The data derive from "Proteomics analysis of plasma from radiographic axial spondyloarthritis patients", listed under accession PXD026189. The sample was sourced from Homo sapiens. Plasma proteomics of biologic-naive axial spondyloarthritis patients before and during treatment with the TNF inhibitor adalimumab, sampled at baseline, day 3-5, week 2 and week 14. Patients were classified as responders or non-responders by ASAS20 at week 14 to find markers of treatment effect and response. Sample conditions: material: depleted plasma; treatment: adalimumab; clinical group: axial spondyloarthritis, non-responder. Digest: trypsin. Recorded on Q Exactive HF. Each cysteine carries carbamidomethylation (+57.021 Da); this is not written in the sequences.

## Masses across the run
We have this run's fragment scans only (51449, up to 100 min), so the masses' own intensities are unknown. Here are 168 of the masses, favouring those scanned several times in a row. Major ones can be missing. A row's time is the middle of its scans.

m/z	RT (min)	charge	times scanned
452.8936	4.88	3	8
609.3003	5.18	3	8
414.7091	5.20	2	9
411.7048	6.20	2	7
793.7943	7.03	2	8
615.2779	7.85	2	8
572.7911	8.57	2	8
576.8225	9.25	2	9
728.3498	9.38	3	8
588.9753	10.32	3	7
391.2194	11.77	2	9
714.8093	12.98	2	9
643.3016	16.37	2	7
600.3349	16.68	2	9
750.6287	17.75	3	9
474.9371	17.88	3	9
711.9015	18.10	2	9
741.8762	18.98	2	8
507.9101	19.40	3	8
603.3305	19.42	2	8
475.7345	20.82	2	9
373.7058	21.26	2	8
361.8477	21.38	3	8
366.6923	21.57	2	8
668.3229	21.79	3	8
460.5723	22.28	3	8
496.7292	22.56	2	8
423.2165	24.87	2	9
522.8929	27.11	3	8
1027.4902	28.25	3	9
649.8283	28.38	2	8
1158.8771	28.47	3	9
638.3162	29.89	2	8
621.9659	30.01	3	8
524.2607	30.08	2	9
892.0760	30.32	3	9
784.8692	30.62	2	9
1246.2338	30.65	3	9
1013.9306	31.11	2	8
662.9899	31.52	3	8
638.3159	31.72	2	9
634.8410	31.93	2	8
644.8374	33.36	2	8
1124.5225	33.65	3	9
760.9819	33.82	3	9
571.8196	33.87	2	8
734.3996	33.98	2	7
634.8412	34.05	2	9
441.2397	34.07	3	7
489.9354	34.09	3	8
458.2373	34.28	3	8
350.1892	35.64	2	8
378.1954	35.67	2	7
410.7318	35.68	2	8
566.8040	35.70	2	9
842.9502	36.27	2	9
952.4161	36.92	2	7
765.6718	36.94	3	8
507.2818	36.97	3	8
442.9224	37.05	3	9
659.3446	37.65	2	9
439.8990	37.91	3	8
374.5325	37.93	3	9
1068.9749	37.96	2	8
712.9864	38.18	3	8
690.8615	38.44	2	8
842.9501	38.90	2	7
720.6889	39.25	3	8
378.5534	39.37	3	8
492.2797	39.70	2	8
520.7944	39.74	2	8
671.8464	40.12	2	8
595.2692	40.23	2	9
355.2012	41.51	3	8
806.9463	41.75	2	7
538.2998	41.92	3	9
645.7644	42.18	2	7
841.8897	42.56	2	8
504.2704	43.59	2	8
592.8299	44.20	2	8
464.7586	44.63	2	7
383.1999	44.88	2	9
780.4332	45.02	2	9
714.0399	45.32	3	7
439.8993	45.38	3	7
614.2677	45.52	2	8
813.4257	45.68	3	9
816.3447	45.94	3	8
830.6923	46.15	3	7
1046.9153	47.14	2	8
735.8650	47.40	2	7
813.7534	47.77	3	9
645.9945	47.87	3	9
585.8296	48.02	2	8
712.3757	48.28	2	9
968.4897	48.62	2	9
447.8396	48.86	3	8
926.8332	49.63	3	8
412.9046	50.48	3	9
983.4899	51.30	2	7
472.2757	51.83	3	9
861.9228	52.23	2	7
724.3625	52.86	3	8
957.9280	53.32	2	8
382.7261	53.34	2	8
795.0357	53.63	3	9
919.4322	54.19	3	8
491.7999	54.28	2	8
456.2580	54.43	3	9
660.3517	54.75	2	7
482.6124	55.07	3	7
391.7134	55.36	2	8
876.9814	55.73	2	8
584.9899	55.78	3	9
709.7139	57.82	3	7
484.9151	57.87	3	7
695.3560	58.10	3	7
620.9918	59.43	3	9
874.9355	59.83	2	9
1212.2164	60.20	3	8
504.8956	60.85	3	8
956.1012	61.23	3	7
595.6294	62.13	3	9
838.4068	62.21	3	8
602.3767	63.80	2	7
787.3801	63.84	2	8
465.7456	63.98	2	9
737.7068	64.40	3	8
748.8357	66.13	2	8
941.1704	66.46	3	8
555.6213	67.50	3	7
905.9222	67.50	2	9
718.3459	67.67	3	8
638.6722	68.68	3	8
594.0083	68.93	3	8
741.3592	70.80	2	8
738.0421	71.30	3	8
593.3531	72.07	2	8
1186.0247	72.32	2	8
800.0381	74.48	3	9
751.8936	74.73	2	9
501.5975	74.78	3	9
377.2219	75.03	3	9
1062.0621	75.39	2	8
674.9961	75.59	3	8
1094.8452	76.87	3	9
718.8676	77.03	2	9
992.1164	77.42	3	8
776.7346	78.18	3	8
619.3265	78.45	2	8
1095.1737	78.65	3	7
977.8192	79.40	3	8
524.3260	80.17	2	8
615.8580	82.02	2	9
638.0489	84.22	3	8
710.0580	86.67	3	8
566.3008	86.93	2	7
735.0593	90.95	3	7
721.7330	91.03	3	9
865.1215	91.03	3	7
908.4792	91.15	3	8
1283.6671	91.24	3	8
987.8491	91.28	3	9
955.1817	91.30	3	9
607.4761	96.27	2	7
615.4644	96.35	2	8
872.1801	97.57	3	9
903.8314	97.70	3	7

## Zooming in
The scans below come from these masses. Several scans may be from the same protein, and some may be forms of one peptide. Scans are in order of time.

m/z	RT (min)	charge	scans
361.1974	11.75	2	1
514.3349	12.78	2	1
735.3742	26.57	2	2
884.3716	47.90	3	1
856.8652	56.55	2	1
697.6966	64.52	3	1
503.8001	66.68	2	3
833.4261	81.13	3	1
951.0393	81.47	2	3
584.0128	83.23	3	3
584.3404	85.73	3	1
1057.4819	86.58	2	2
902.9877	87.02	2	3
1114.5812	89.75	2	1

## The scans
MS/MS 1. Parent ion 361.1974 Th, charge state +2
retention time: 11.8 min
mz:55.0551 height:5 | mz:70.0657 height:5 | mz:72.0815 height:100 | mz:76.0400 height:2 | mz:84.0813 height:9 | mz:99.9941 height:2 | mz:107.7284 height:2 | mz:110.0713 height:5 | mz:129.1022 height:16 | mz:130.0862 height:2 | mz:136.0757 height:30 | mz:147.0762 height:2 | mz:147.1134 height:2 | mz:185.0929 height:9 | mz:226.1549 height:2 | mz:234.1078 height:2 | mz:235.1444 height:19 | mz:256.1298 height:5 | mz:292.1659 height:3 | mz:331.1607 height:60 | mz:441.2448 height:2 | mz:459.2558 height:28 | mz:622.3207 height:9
Top candidate: VYKPSAG
Conf.: high
Peak labels: V immonium (72.0815); y4 (331.1607); Y immonium (136.0757); y5 (459.2558); a2 (235.1444); K-NH3 immonium (84.0813); int(PS) (185.0929); y6 (622.3207); P immonium (70.0657); int(PSA) (256.1298); int(YK) (292.1659); int(KP) (226.1549); y5-H2O (441.2448); y1 (76.0400); y3 (234.1078); y2 (147.0762)

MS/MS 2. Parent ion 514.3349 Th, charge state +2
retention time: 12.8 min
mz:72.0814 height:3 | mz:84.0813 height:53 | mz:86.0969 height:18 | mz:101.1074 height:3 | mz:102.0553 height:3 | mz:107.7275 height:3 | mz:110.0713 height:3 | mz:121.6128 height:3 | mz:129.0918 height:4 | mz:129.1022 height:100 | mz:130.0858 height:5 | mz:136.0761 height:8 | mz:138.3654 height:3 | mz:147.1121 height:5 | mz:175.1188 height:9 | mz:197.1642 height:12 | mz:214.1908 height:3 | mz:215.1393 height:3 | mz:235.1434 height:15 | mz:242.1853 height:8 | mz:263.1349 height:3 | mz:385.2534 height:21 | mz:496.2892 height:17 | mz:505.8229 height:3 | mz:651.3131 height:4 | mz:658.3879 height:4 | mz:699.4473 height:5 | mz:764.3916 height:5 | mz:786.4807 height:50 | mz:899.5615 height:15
Top candidate: KIKSILP(+15.99)GR
Conf.: medium
Peak labels: K-NH3 immonium (84.0813); y7 (786.4807); L/I immonium (86.0969); y8 (899.5615); y1 (175.1188); b2 (242.1853); y6 (658.3879); a1 (101.1074); p-NH3²⁺ (505.8229); a2 (214.1908)

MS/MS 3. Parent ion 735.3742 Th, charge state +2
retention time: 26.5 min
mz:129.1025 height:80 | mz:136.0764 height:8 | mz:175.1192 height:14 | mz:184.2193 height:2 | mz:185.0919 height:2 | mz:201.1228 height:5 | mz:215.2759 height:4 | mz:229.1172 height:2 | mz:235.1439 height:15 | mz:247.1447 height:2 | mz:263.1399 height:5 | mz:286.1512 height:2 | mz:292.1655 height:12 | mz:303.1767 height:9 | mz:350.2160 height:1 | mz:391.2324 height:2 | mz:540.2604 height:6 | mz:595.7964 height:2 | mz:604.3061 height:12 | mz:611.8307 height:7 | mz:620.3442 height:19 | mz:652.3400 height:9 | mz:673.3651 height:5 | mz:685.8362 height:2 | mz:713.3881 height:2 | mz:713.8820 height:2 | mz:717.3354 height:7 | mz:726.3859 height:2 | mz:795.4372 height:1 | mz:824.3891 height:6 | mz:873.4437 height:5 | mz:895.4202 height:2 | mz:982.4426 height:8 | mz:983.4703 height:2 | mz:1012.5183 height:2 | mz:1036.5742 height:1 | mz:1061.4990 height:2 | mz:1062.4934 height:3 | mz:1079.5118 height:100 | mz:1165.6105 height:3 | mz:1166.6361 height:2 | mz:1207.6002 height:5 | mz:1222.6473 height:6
Against scan 1, this peptide measures about 748.35 Da heavier. Shifted by that mass: scan 1's y1 to 824.3891 (y7 here), y2 to 895.4202 (y8 here), y3 to 982.4426 (y9 here), y4 to 1079.5118 (y10 here), y5 to 1207.6002 (y11 here).
Top candidate: VYKPSAGN(+0.98)NSLYR
Conf.: fairly high
Peak labels: y10 (1079.5118); a2 (235.1439); y1 (175.1192); int(YK) (292.1655); y11²⁺ (604.3061); y5 (652.3400); y9 (982.4426); Y immonium (136.0764); y10²⁺ (540.2604); y7 (824.3891); b2 (263.1399); y11 (1207.6002); int(SL) (201.1228); y10-NH3 (1062.4934); y10-H2O (1061.4990); y8 (895.4202); y11-NH3²⁺ (595.7964); y12²⁺ (685.8362); b3 (391.2324); int(PS) (185.0919)

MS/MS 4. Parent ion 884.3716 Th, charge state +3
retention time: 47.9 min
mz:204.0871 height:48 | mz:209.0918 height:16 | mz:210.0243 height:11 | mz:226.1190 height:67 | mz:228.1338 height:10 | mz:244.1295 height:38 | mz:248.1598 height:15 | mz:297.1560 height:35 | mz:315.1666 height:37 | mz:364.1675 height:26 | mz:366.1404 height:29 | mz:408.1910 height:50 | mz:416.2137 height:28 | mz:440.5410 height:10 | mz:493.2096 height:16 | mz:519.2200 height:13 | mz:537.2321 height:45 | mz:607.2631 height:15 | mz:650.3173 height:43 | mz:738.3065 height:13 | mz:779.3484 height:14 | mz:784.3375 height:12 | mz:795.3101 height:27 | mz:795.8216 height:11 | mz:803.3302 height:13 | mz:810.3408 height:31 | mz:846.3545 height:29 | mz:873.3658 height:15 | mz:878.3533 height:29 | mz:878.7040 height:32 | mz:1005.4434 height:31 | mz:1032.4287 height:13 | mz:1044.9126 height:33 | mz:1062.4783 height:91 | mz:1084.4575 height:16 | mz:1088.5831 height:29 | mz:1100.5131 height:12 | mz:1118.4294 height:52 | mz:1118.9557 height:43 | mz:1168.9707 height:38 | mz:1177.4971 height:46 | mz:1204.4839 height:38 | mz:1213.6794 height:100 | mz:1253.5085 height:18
Top candidate: DKATFGCHDGYSLDGPEEIECTK and a sodium ion in place of a proton (+21.982 Da), position not fixed by the fragments
Conf.: fairly high
Peak labels: y9 (1062.4783); b2-H2O (226.1190); y19²⁺ (1118.4294); y3 (408.1910); y4 (537.2321); y5 (650.3173); y21²⁺ (1204.4839); b2 (244.1295); y20²⁺ (1168.9707); b3 (315.1666); b3-H2O (297.1560); y18²⁺ (1044.9126); p-NH3³⁺ (878.7040); y8 (1005.4434); y14²⁺ (810.3408); p-H2O³⁺ (878.3533); b4 (416.2137); b14²⁺ (795.3101); y2 (248.1598); y6 (779.3484); y4-H2O (519.2200); b9 (1032.4287); y21³⁺ (803.3302)

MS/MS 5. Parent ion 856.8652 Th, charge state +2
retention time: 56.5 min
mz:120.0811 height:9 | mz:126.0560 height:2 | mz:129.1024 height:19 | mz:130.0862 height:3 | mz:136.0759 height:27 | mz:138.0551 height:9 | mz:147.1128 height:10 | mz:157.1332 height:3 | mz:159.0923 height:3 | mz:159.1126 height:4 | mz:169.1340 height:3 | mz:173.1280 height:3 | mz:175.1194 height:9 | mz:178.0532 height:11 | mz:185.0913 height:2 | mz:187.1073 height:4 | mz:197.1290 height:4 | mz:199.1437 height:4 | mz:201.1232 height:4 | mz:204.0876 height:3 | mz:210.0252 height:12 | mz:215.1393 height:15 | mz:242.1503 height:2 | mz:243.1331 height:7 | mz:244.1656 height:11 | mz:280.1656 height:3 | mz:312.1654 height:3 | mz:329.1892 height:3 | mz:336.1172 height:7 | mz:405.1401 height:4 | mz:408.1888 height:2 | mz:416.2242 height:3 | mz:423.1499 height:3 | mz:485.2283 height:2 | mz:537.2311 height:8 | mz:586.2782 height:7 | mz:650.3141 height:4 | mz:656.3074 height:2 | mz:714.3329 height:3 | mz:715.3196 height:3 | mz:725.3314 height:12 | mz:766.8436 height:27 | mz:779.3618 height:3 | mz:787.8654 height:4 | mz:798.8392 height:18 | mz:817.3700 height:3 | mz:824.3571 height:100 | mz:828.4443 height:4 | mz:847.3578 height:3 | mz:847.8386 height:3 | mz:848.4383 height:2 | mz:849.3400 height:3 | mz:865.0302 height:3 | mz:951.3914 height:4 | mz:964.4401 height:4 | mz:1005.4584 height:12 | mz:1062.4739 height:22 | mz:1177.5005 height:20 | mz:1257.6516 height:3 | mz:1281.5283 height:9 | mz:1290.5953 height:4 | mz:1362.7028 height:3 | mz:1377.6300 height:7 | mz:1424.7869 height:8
Relative to scan 4, this peptide measures about 938.38 Da lighter. The peaks in common include that scan's y3, y4, y5, y6, y8 and y9.
Top candidate: DGYSLDGPEEIECTK
Conf.: high
Peak labels: Y immonium (136.0759); y9 (1062.4739); y10 (1177.5005); y1-H2O (129.1024); y8 (1005.4584); y1 (147.1128); y4 (537.2311); y12 (1377.6300); b3 (336.1172); b4-H2O (405.1401); y11 (1290.5953); y5 (650.3141); y1-NH3 (130.0862); b4 (423.1499); y6 (779.3618); y3 (408.1888)

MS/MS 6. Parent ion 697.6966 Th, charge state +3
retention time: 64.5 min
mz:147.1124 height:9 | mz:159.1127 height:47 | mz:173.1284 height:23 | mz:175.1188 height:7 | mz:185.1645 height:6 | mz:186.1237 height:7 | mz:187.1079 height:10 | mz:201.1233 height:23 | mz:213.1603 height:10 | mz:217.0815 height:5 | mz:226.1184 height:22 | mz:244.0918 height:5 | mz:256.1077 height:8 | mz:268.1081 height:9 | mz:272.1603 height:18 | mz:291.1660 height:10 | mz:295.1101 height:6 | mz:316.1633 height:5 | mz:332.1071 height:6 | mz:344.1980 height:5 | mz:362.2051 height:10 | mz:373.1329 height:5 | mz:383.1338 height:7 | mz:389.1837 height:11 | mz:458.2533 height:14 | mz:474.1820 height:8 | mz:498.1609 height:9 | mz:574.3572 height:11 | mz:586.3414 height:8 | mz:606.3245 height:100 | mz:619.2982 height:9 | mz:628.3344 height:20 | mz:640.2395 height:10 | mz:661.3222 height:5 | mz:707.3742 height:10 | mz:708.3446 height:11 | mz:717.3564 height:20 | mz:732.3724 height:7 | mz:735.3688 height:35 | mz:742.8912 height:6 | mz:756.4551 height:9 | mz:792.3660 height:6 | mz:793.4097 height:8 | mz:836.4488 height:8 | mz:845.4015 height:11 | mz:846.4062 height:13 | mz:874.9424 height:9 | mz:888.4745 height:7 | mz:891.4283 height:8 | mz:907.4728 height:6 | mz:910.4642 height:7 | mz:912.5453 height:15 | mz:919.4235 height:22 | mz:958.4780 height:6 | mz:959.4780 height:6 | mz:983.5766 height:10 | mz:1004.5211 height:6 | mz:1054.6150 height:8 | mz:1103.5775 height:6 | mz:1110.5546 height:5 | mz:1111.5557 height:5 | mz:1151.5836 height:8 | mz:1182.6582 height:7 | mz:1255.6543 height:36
Top candidate: SLAAYTAACQAAGVAVKPWR
Conf.: high
Peak labels: a2 (173.1284); b2 (201.1233); b3 (272.1603); y8 (912.5453); y3 (458.2533); y9 (983.5766); y13²⁺ (707.3742); y6 (756.4551); y16²⁺ (874.9424); y15²⁺ (793.4097); y4 (586.3414); y10 (1054.6150); y17²⁺ (910.4642); y1 (175.1188); y11 (1182.6582); y14²⁺ (742.8912)
Likely co-fragmented peptide: AADDTWEPFASGK (2+), giving y1 (147.1124); y3 (291.1660); y4 (362.2051); b4 (373.1329); b5 (474.1820); y6 (606.3245); y7 (735.3688)

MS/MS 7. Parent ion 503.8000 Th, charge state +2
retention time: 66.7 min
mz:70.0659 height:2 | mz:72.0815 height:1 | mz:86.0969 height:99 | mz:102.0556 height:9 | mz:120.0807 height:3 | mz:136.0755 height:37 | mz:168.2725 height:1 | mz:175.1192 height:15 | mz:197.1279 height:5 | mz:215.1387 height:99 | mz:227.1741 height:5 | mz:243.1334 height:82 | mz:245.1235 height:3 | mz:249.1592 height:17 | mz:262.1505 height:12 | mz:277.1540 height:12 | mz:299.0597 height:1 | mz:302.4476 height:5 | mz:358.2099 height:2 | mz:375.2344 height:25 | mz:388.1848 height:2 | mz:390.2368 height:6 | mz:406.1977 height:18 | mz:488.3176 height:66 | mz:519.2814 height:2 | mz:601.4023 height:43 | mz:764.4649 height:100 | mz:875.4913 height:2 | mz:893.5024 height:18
Top candidate: LEYLLLSR
Conf.: high
Peak labels: y6 (764.4649); a2 (215.1387); L/I immonium (86.0969); b2 (243.1334); y4 (488.3176); y5 (601.4023); Y immonium (136.0755); y3 (375.2344); b3 (406.1977); y7 (893.5024); int(YL-CO) (249.1592); y1 (175.1192); y2 (262.1505); int(YL) (277.1540); E immonium (102.0556); int(YLL) (390.2368); int(LL) (227.1741); y2-NH3 (245.1235); y7-H2O (875.4913); y3-NH3 (358.2099); b4 (519.2814); b3-H2O (388.1848)

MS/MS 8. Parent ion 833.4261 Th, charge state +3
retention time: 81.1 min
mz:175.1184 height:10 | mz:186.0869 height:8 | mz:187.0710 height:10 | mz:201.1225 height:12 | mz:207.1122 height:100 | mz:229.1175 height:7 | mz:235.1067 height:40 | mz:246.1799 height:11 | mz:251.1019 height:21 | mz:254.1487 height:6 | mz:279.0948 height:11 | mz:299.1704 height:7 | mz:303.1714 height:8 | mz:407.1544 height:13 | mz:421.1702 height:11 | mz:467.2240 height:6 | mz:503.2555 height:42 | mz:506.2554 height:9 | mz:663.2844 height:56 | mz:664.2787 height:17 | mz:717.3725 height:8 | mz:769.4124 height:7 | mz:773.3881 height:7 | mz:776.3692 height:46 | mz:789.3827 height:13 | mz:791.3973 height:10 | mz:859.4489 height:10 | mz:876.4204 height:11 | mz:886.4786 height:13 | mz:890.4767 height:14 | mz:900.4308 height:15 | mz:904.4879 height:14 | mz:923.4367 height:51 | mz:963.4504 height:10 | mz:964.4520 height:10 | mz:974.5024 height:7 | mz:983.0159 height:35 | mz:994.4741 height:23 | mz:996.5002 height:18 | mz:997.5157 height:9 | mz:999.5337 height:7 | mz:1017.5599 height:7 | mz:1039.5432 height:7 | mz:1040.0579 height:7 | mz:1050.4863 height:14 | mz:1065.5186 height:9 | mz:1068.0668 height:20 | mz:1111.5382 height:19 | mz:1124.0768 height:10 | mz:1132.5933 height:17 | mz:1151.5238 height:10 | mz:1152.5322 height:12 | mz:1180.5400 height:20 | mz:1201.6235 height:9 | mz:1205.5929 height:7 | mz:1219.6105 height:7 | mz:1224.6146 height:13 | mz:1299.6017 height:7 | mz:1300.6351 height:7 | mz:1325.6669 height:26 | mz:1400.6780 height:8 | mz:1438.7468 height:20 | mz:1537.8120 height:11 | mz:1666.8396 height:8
Top candidate: SFEGLGQLEVLTLDHNQ(+0.98)LQEVK
Conf.: low
Not ruled out: SFEGLGQLEVLTLDHNQLQ(+0.98)EVK, very low; SFEGLGQLEVLTLDHN(+0.98)QLQEVK, very low
The doubt is over which residue is modified.
Peak labels under the best match: a2 (207.1122); b2 (235.1067); y17²⁺ (983.0159); y11 (1325.6669); y12 (1438.7468); y19²⁺ (1068.0668); y9 (1111.5382); y8 (996.5002); y20²⁺ (1132.5933); y15²⁺ (890.4767); y10 (1224.6146); y2 (246.1799); y13 (1537.8120); b4 (421.1702); y7 (859.4489); y20-NH3²⁺ (1124.0768); y14 (1666.8396); y17-NH3²⁺ (974.5024); y13²⁺ (769.4124); int(LGQ) (299.1704); int(TLDH) (467.2240)

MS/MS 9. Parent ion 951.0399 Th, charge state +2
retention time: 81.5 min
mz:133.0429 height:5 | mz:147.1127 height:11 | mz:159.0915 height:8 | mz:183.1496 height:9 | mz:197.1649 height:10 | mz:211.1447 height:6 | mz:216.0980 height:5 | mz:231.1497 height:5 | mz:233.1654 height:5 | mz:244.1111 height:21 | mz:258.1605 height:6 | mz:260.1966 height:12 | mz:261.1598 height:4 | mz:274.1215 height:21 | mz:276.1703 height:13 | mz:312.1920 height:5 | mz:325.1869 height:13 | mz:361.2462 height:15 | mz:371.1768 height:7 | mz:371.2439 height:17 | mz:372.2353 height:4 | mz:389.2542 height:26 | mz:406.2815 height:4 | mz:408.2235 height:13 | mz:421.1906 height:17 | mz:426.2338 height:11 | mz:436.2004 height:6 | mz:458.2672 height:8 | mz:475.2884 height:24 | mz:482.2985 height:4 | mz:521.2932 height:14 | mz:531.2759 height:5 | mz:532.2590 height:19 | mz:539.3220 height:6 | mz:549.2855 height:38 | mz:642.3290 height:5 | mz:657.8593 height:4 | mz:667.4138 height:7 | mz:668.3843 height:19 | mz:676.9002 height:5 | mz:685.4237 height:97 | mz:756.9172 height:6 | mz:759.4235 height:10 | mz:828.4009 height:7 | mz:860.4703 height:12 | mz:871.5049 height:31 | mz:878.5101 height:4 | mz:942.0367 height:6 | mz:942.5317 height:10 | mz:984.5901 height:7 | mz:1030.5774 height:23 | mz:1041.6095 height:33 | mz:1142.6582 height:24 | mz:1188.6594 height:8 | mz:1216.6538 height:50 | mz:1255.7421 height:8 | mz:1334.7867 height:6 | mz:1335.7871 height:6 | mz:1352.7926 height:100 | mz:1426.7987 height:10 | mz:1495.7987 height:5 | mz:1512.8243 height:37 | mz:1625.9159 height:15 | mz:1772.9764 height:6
Top candidate: KFICPLTGLWPINTLK
Conf.: high
Peak labels: y12 (1352.7926); y6 (685.4237); b10 (1216.6538); b4 (549.2855); y13 (1512.8243); y9 (1041.6095); y7 (871.5049); b3 (389.2542); y4 (475.2884); y10 (1142.6582); b9 (1030.5774); int(IC) (274.1215); y12-NH3²⁺ (668.3843); b4-NH3 (532.2590); b3-H2O (371.2439); int(FIC) (421.1906); y14 (1625.9159); y3 (361.2462); a4 (521.2932); b2 (276.1703); int(PIN) (325.1869); y2 (260.1966); b7 (860.4703); int(PINT) (426.2338); y1 (147.1127); b12 (1426.7987); p-NH3²⁺ (942.5317); b6 (759.4235); int(PL-CO) (183.1496); W immonium (159.0915); y11 (1255.7421); a10 (1188.6594); int(ICP) (371.1768); y8 (984.5901); y6-H2O (667.4138); y12-H2O 13C (1335.7871); y13²⁺ (756.9172); b2-H2O (258.1605); int(PL) (211.1447); p-H2O²⁺ (942.0367); y15 (1772.9764); y12-H2O (1334.7867); int(PINTL) (539.3220); C(cam) immonium (133.0429); int(PLT) (312.1920); int(NT) (216.0980); y13-NH3 (1495.7987); b4-H2O (531.2759); int(FI-CO) (233.1654); y12²⁺ (676.9002); int(FI) (261.1598); int(PLTGL) (482.2985)

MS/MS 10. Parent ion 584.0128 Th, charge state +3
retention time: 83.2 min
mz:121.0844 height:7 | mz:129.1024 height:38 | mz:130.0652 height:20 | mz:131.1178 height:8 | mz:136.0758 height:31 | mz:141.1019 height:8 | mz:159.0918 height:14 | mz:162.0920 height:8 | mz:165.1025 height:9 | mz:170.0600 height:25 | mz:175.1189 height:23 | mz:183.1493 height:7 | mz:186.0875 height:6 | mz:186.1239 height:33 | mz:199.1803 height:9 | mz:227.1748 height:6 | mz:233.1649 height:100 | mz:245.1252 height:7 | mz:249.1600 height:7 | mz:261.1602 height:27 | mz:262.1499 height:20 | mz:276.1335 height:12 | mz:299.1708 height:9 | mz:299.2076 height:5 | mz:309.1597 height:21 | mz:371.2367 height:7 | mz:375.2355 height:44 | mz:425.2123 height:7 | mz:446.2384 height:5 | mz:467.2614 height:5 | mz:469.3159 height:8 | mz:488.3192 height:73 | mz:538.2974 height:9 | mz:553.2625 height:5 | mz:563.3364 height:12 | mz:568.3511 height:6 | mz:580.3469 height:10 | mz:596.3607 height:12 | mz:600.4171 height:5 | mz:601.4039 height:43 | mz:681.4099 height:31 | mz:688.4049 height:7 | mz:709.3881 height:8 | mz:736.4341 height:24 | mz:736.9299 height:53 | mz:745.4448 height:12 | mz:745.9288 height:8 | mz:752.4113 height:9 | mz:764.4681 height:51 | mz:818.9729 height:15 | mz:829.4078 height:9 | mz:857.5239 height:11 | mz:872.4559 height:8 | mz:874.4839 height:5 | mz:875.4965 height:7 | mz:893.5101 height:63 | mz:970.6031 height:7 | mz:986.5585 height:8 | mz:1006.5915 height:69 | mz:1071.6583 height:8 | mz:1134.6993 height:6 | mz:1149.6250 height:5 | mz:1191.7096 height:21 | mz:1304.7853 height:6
Relative to scan 7, the neutral mass is about 743.43 Da heavier. Recurring here: scan 7's y1, y2, y3, y4, y5, y6 and y7. Shifted by that mass: scan 7's b2 to 986.5585 (b9 here), b3 to 1149.6250 (b10 here).
Top candidate: LFQGLGKLEYLLLSR
Conf.: high
Peak labels: a2 (233.1649); y4 (488.3192); y8 (1006.5915); y7 (893.5101); y13-NH3²⁺ (736.9299); y6 (764.4681); y3 (375.2355); y5 (601.4039); int(GK) (186.1239); Y immonium (136.0758); y12²⁺ (681.4099); b2 (261.1602); b13-NH3²⁺ (736.4341); y1 (175.1189); y10 (1191.7096); y2 (262.1499); y14²⁺ (818.9729); int(FQ) (276.1335); y10²⁺ (596.3607); y13²⁺ (745.4448); b8 (857.5239); int(QGL) (299.1708); int(LL-CO) (199.1803); b9 (986.5585); y2-NH3 (245.1252); y7-H2O (875.4965); b12²⁺ (688.4049); int(QG) (186.0875); int(LL) (227.1748); y11 (1304.7853); y9 (1134.6993); b10 (1149.6250); b4 (446.2384); int(LGK) (299.2076)

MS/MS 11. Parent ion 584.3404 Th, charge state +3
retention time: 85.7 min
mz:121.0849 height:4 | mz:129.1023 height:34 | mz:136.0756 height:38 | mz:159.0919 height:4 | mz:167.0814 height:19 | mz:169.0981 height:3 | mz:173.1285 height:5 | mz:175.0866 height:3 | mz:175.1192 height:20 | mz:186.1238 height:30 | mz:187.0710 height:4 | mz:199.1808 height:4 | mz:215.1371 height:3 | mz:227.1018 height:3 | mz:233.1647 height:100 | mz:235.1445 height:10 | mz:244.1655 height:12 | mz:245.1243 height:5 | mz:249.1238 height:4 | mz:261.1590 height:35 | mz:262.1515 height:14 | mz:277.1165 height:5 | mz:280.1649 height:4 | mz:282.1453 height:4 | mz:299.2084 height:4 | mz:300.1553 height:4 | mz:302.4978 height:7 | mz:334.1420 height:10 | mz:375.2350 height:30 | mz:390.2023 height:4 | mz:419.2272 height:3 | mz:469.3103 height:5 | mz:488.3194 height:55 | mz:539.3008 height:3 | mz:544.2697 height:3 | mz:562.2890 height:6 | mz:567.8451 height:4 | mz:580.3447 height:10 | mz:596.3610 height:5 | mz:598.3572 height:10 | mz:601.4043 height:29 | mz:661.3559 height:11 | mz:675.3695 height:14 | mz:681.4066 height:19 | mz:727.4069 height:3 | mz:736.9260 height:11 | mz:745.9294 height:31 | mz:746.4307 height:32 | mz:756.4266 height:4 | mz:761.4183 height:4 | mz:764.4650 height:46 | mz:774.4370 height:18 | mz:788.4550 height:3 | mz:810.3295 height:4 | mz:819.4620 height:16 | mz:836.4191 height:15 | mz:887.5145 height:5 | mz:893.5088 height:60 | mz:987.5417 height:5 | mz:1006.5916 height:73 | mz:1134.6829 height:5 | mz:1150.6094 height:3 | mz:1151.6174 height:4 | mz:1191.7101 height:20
Relative to scan 10, this peptide measures about 0.98 Da heavier. Shared peaks include that scan's y5, y6, y7, y8, y9, y10, y10²⁺ and y12²⁺. Moved by the same mass, divided by the ion's charge: scan 10's b9 to 987.5417, b10 to 1150.6094, y13²⁺ to 745.9294, y14²⁺ to 819.4620.
Top candidate: LFQ(+0.98)GLGKLEYLLLSR
Conf.: high
Peak labels: a2 (233.1647); y8 (1006.5916); y7 (893.5088); y4 (488.3194); y6 (764.4650); Y immonium (136.0756); b2 (261.1590); y13²⁺ 13C (746.4307); y13²⁺ (745.9294); int(GK) (186.1238); y3 (375.2350); y5 (601.4043); y10 (1191.7101); y1 (175.1192); y12²⁺ (681.4066); y14²⁺ (819.4620); y2 (262.1515); b13-NH3²⁺ (736.9260); int(FQ(+0.98)G) (334.1420); y2-NH3 (245.1243); y10²⁺ (596.3610); int(FQ(+0.98)) (277.1165); y9 (1134.6829); b9 (987.5417); int(FQ(+0.98)-CO) (249.1238); int(LGK) (299.2084); int(Q(+0.98)G) (187.0710); y9²⁺ (567.8451); int(Q(+0.98)GL) (300.1553); b10 13C (1151.6174); b3 (390.2023); b10 (1150.6094); b7-H2O (727.4069)

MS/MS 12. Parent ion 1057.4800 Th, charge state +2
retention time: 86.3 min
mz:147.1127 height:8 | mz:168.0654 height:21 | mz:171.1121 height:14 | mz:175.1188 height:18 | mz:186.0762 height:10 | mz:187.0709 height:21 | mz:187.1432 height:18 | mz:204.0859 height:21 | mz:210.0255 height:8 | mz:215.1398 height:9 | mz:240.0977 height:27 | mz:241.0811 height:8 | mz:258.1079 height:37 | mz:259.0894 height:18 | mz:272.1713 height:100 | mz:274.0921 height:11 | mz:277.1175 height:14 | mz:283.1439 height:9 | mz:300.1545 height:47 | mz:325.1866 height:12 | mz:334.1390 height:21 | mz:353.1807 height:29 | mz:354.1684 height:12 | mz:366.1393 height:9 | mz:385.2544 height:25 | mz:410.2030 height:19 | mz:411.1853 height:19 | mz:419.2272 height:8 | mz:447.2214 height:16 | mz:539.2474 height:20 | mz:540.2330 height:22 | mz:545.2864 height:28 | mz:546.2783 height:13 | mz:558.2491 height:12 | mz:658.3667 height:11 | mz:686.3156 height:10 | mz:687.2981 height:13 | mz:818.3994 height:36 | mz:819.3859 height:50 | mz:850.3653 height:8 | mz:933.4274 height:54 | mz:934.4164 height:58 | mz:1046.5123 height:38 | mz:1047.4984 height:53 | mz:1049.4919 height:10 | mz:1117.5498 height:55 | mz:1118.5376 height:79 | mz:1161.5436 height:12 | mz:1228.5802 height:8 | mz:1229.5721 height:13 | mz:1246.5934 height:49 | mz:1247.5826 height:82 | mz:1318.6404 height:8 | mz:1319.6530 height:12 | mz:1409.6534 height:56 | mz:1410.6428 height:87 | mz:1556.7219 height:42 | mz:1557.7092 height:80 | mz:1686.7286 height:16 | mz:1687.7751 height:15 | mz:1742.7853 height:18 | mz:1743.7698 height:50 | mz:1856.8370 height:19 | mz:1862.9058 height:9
Top candidate: none found

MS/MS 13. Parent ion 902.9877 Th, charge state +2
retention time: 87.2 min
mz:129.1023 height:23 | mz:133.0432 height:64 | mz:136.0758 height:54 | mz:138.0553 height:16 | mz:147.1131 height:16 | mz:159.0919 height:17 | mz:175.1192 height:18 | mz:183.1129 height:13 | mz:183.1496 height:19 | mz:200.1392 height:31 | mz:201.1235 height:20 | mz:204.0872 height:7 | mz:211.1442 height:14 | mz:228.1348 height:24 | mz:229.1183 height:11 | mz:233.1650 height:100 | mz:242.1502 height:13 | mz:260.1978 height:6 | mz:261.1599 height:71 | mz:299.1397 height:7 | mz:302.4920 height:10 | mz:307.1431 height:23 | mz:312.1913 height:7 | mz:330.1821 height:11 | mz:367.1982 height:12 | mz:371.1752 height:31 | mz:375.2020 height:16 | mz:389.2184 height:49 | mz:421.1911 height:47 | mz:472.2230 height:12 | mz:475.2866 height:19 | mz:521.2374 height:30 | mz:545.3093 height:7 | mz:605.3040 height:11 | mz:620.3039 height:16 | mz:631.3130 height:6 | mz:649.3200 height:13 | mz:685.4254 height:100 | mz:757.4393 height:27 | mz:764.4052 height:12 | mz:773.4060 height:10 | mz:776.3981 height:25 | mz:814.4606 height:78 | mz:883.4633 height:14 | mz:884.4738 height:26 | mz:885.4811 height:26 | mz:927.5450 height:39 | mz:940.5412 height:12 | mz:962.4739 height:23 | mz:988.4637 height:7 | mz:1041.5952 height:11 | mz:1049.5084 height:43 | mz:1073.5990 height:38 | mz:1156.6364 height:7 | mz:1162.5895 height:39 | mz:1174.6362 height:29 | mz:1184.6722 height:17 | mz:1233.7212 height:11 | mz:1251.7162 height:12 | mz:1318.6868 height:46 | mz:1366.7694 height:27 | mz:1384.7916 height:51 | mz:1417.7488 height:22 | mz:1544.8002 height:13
Compared with scan 9, the neutral mass is about 96.10 Da lighter. Recurring here: that scan's y1, y2, y4 and y6.
Top candidate: FICPLTGLW(+31.99)PINTLK
Conf.: fairly high
Peak labels: a2 (233.1650); y6 (685.4254); b2 (261.1599); C(cam) immonium (133.0432); y12 (1384.7916); b3 (421.1911); y9 (1073.5990); int(ICP) (371.1752); y10 (1174.6362); y12-H2O (1366.7694); y7-H2O (885.4811); b8-H2O (884.4738); y1-H2O (129.1023); y4 (475.2866); W immonium (159.0919); y1 (147.1131); y13 (1544.8002); y13-NH3²⁺ (764.4052); int(CPLT) (472.2230); int(PLT) (312.1913); y10-H2O (1156.6364); y2 (260.1978)

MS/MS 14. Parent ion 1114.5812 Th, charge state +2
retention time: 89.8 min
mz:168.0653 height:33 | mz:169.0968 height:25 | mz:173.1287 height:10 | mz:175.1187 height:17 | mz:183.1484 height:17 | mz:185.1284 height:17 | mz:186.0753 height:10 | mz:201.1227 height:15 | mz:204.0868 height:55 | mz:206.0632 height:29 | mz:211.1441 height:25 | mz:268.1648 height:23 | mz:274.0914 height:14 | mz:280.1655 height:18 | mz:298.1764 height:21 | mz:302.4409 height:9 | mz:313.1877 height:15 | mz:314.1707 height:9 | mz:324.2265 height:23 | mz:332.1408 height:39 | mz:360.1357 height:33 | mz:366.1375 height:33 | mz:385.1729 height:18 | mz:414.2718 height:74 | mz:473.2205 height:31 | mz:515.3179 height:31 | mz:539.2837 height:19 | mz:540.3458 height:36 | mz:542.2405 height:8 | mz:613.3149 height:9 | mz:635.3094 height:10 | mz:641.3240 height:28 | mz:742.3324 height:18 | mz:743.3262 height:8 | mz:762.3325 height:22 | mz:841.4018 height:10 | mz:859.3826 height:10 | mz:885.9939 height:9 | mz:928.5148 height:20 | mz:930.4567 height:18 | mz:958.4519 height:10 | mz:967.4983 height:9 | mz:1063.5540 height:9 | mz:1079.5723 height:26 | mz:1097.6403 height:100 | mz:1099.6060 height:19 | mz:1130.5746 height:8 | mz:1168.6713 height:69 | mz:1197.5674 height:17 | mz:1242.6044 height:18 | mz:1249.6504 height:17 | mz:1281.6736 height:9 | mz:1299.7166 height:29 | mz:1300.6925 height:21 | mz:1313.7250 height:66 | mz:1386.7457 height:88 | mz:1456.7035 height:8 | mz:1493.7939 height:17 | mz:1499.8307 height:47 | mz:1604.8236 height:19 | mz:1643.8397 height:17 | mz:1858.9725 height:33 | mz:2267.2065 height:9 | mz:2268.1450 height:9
Top candidate: unknown

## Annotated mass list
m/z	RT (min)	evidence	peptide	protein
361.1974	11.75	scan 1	VYKPSAG	APOH
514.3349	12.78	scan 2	KIKSILP(+15.99)GR (uncertain)	FOXRED1, if the peptide is right
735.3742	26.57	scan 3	VYKPSAGN(+0.98)NSLYR	APOH
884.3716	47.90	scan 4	DKATFGCHDGYSLDGPEEIECTK with a sodium ion in place of a proton (+21.982 Da) (unlocalised)	APOH
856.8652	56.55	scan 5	DGYSLDGPEEIECTK	APOH
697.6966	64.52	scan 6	SLAAYTAACQAAGVAVKPWR	FCGBP
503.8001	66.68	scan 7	LEYLLLSR	IGFALS
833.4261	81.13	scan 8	SFEGLGQLEVLTLDHNQ(+0.98)LQEVK (site uncertain)	IGFALS
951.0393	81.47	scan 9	KFICPLTGLWPINTLK	APOH
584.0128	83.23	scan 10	LFQGLGKLEYLLLSR	IGFALS
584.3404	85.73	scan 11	LFQ(+0.98)GLGKLEYLLLSR	IGFALS
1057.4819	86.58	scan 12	not assigned	-
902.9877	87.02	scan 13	FICPLTGLW(+31.99)PINTLK	APOH
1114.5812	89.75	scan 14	not assigned	-

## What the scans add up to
- Scans 1, 3, 4, 5, 9 and 13: 6 peptides of Beta-2-glycoprotein 1 (APOH, P02749). These scans cover residues 63-78, 155-167 and 228-250 of its 345 residues.
- Scans 7, 8, 10 and 11: 3 peptides of Insulin-like growth factor-binding protein complex acid labile subunit (IGFALS, P35858). These scans cover residues 333-354 and 453-467 of its 605 residues.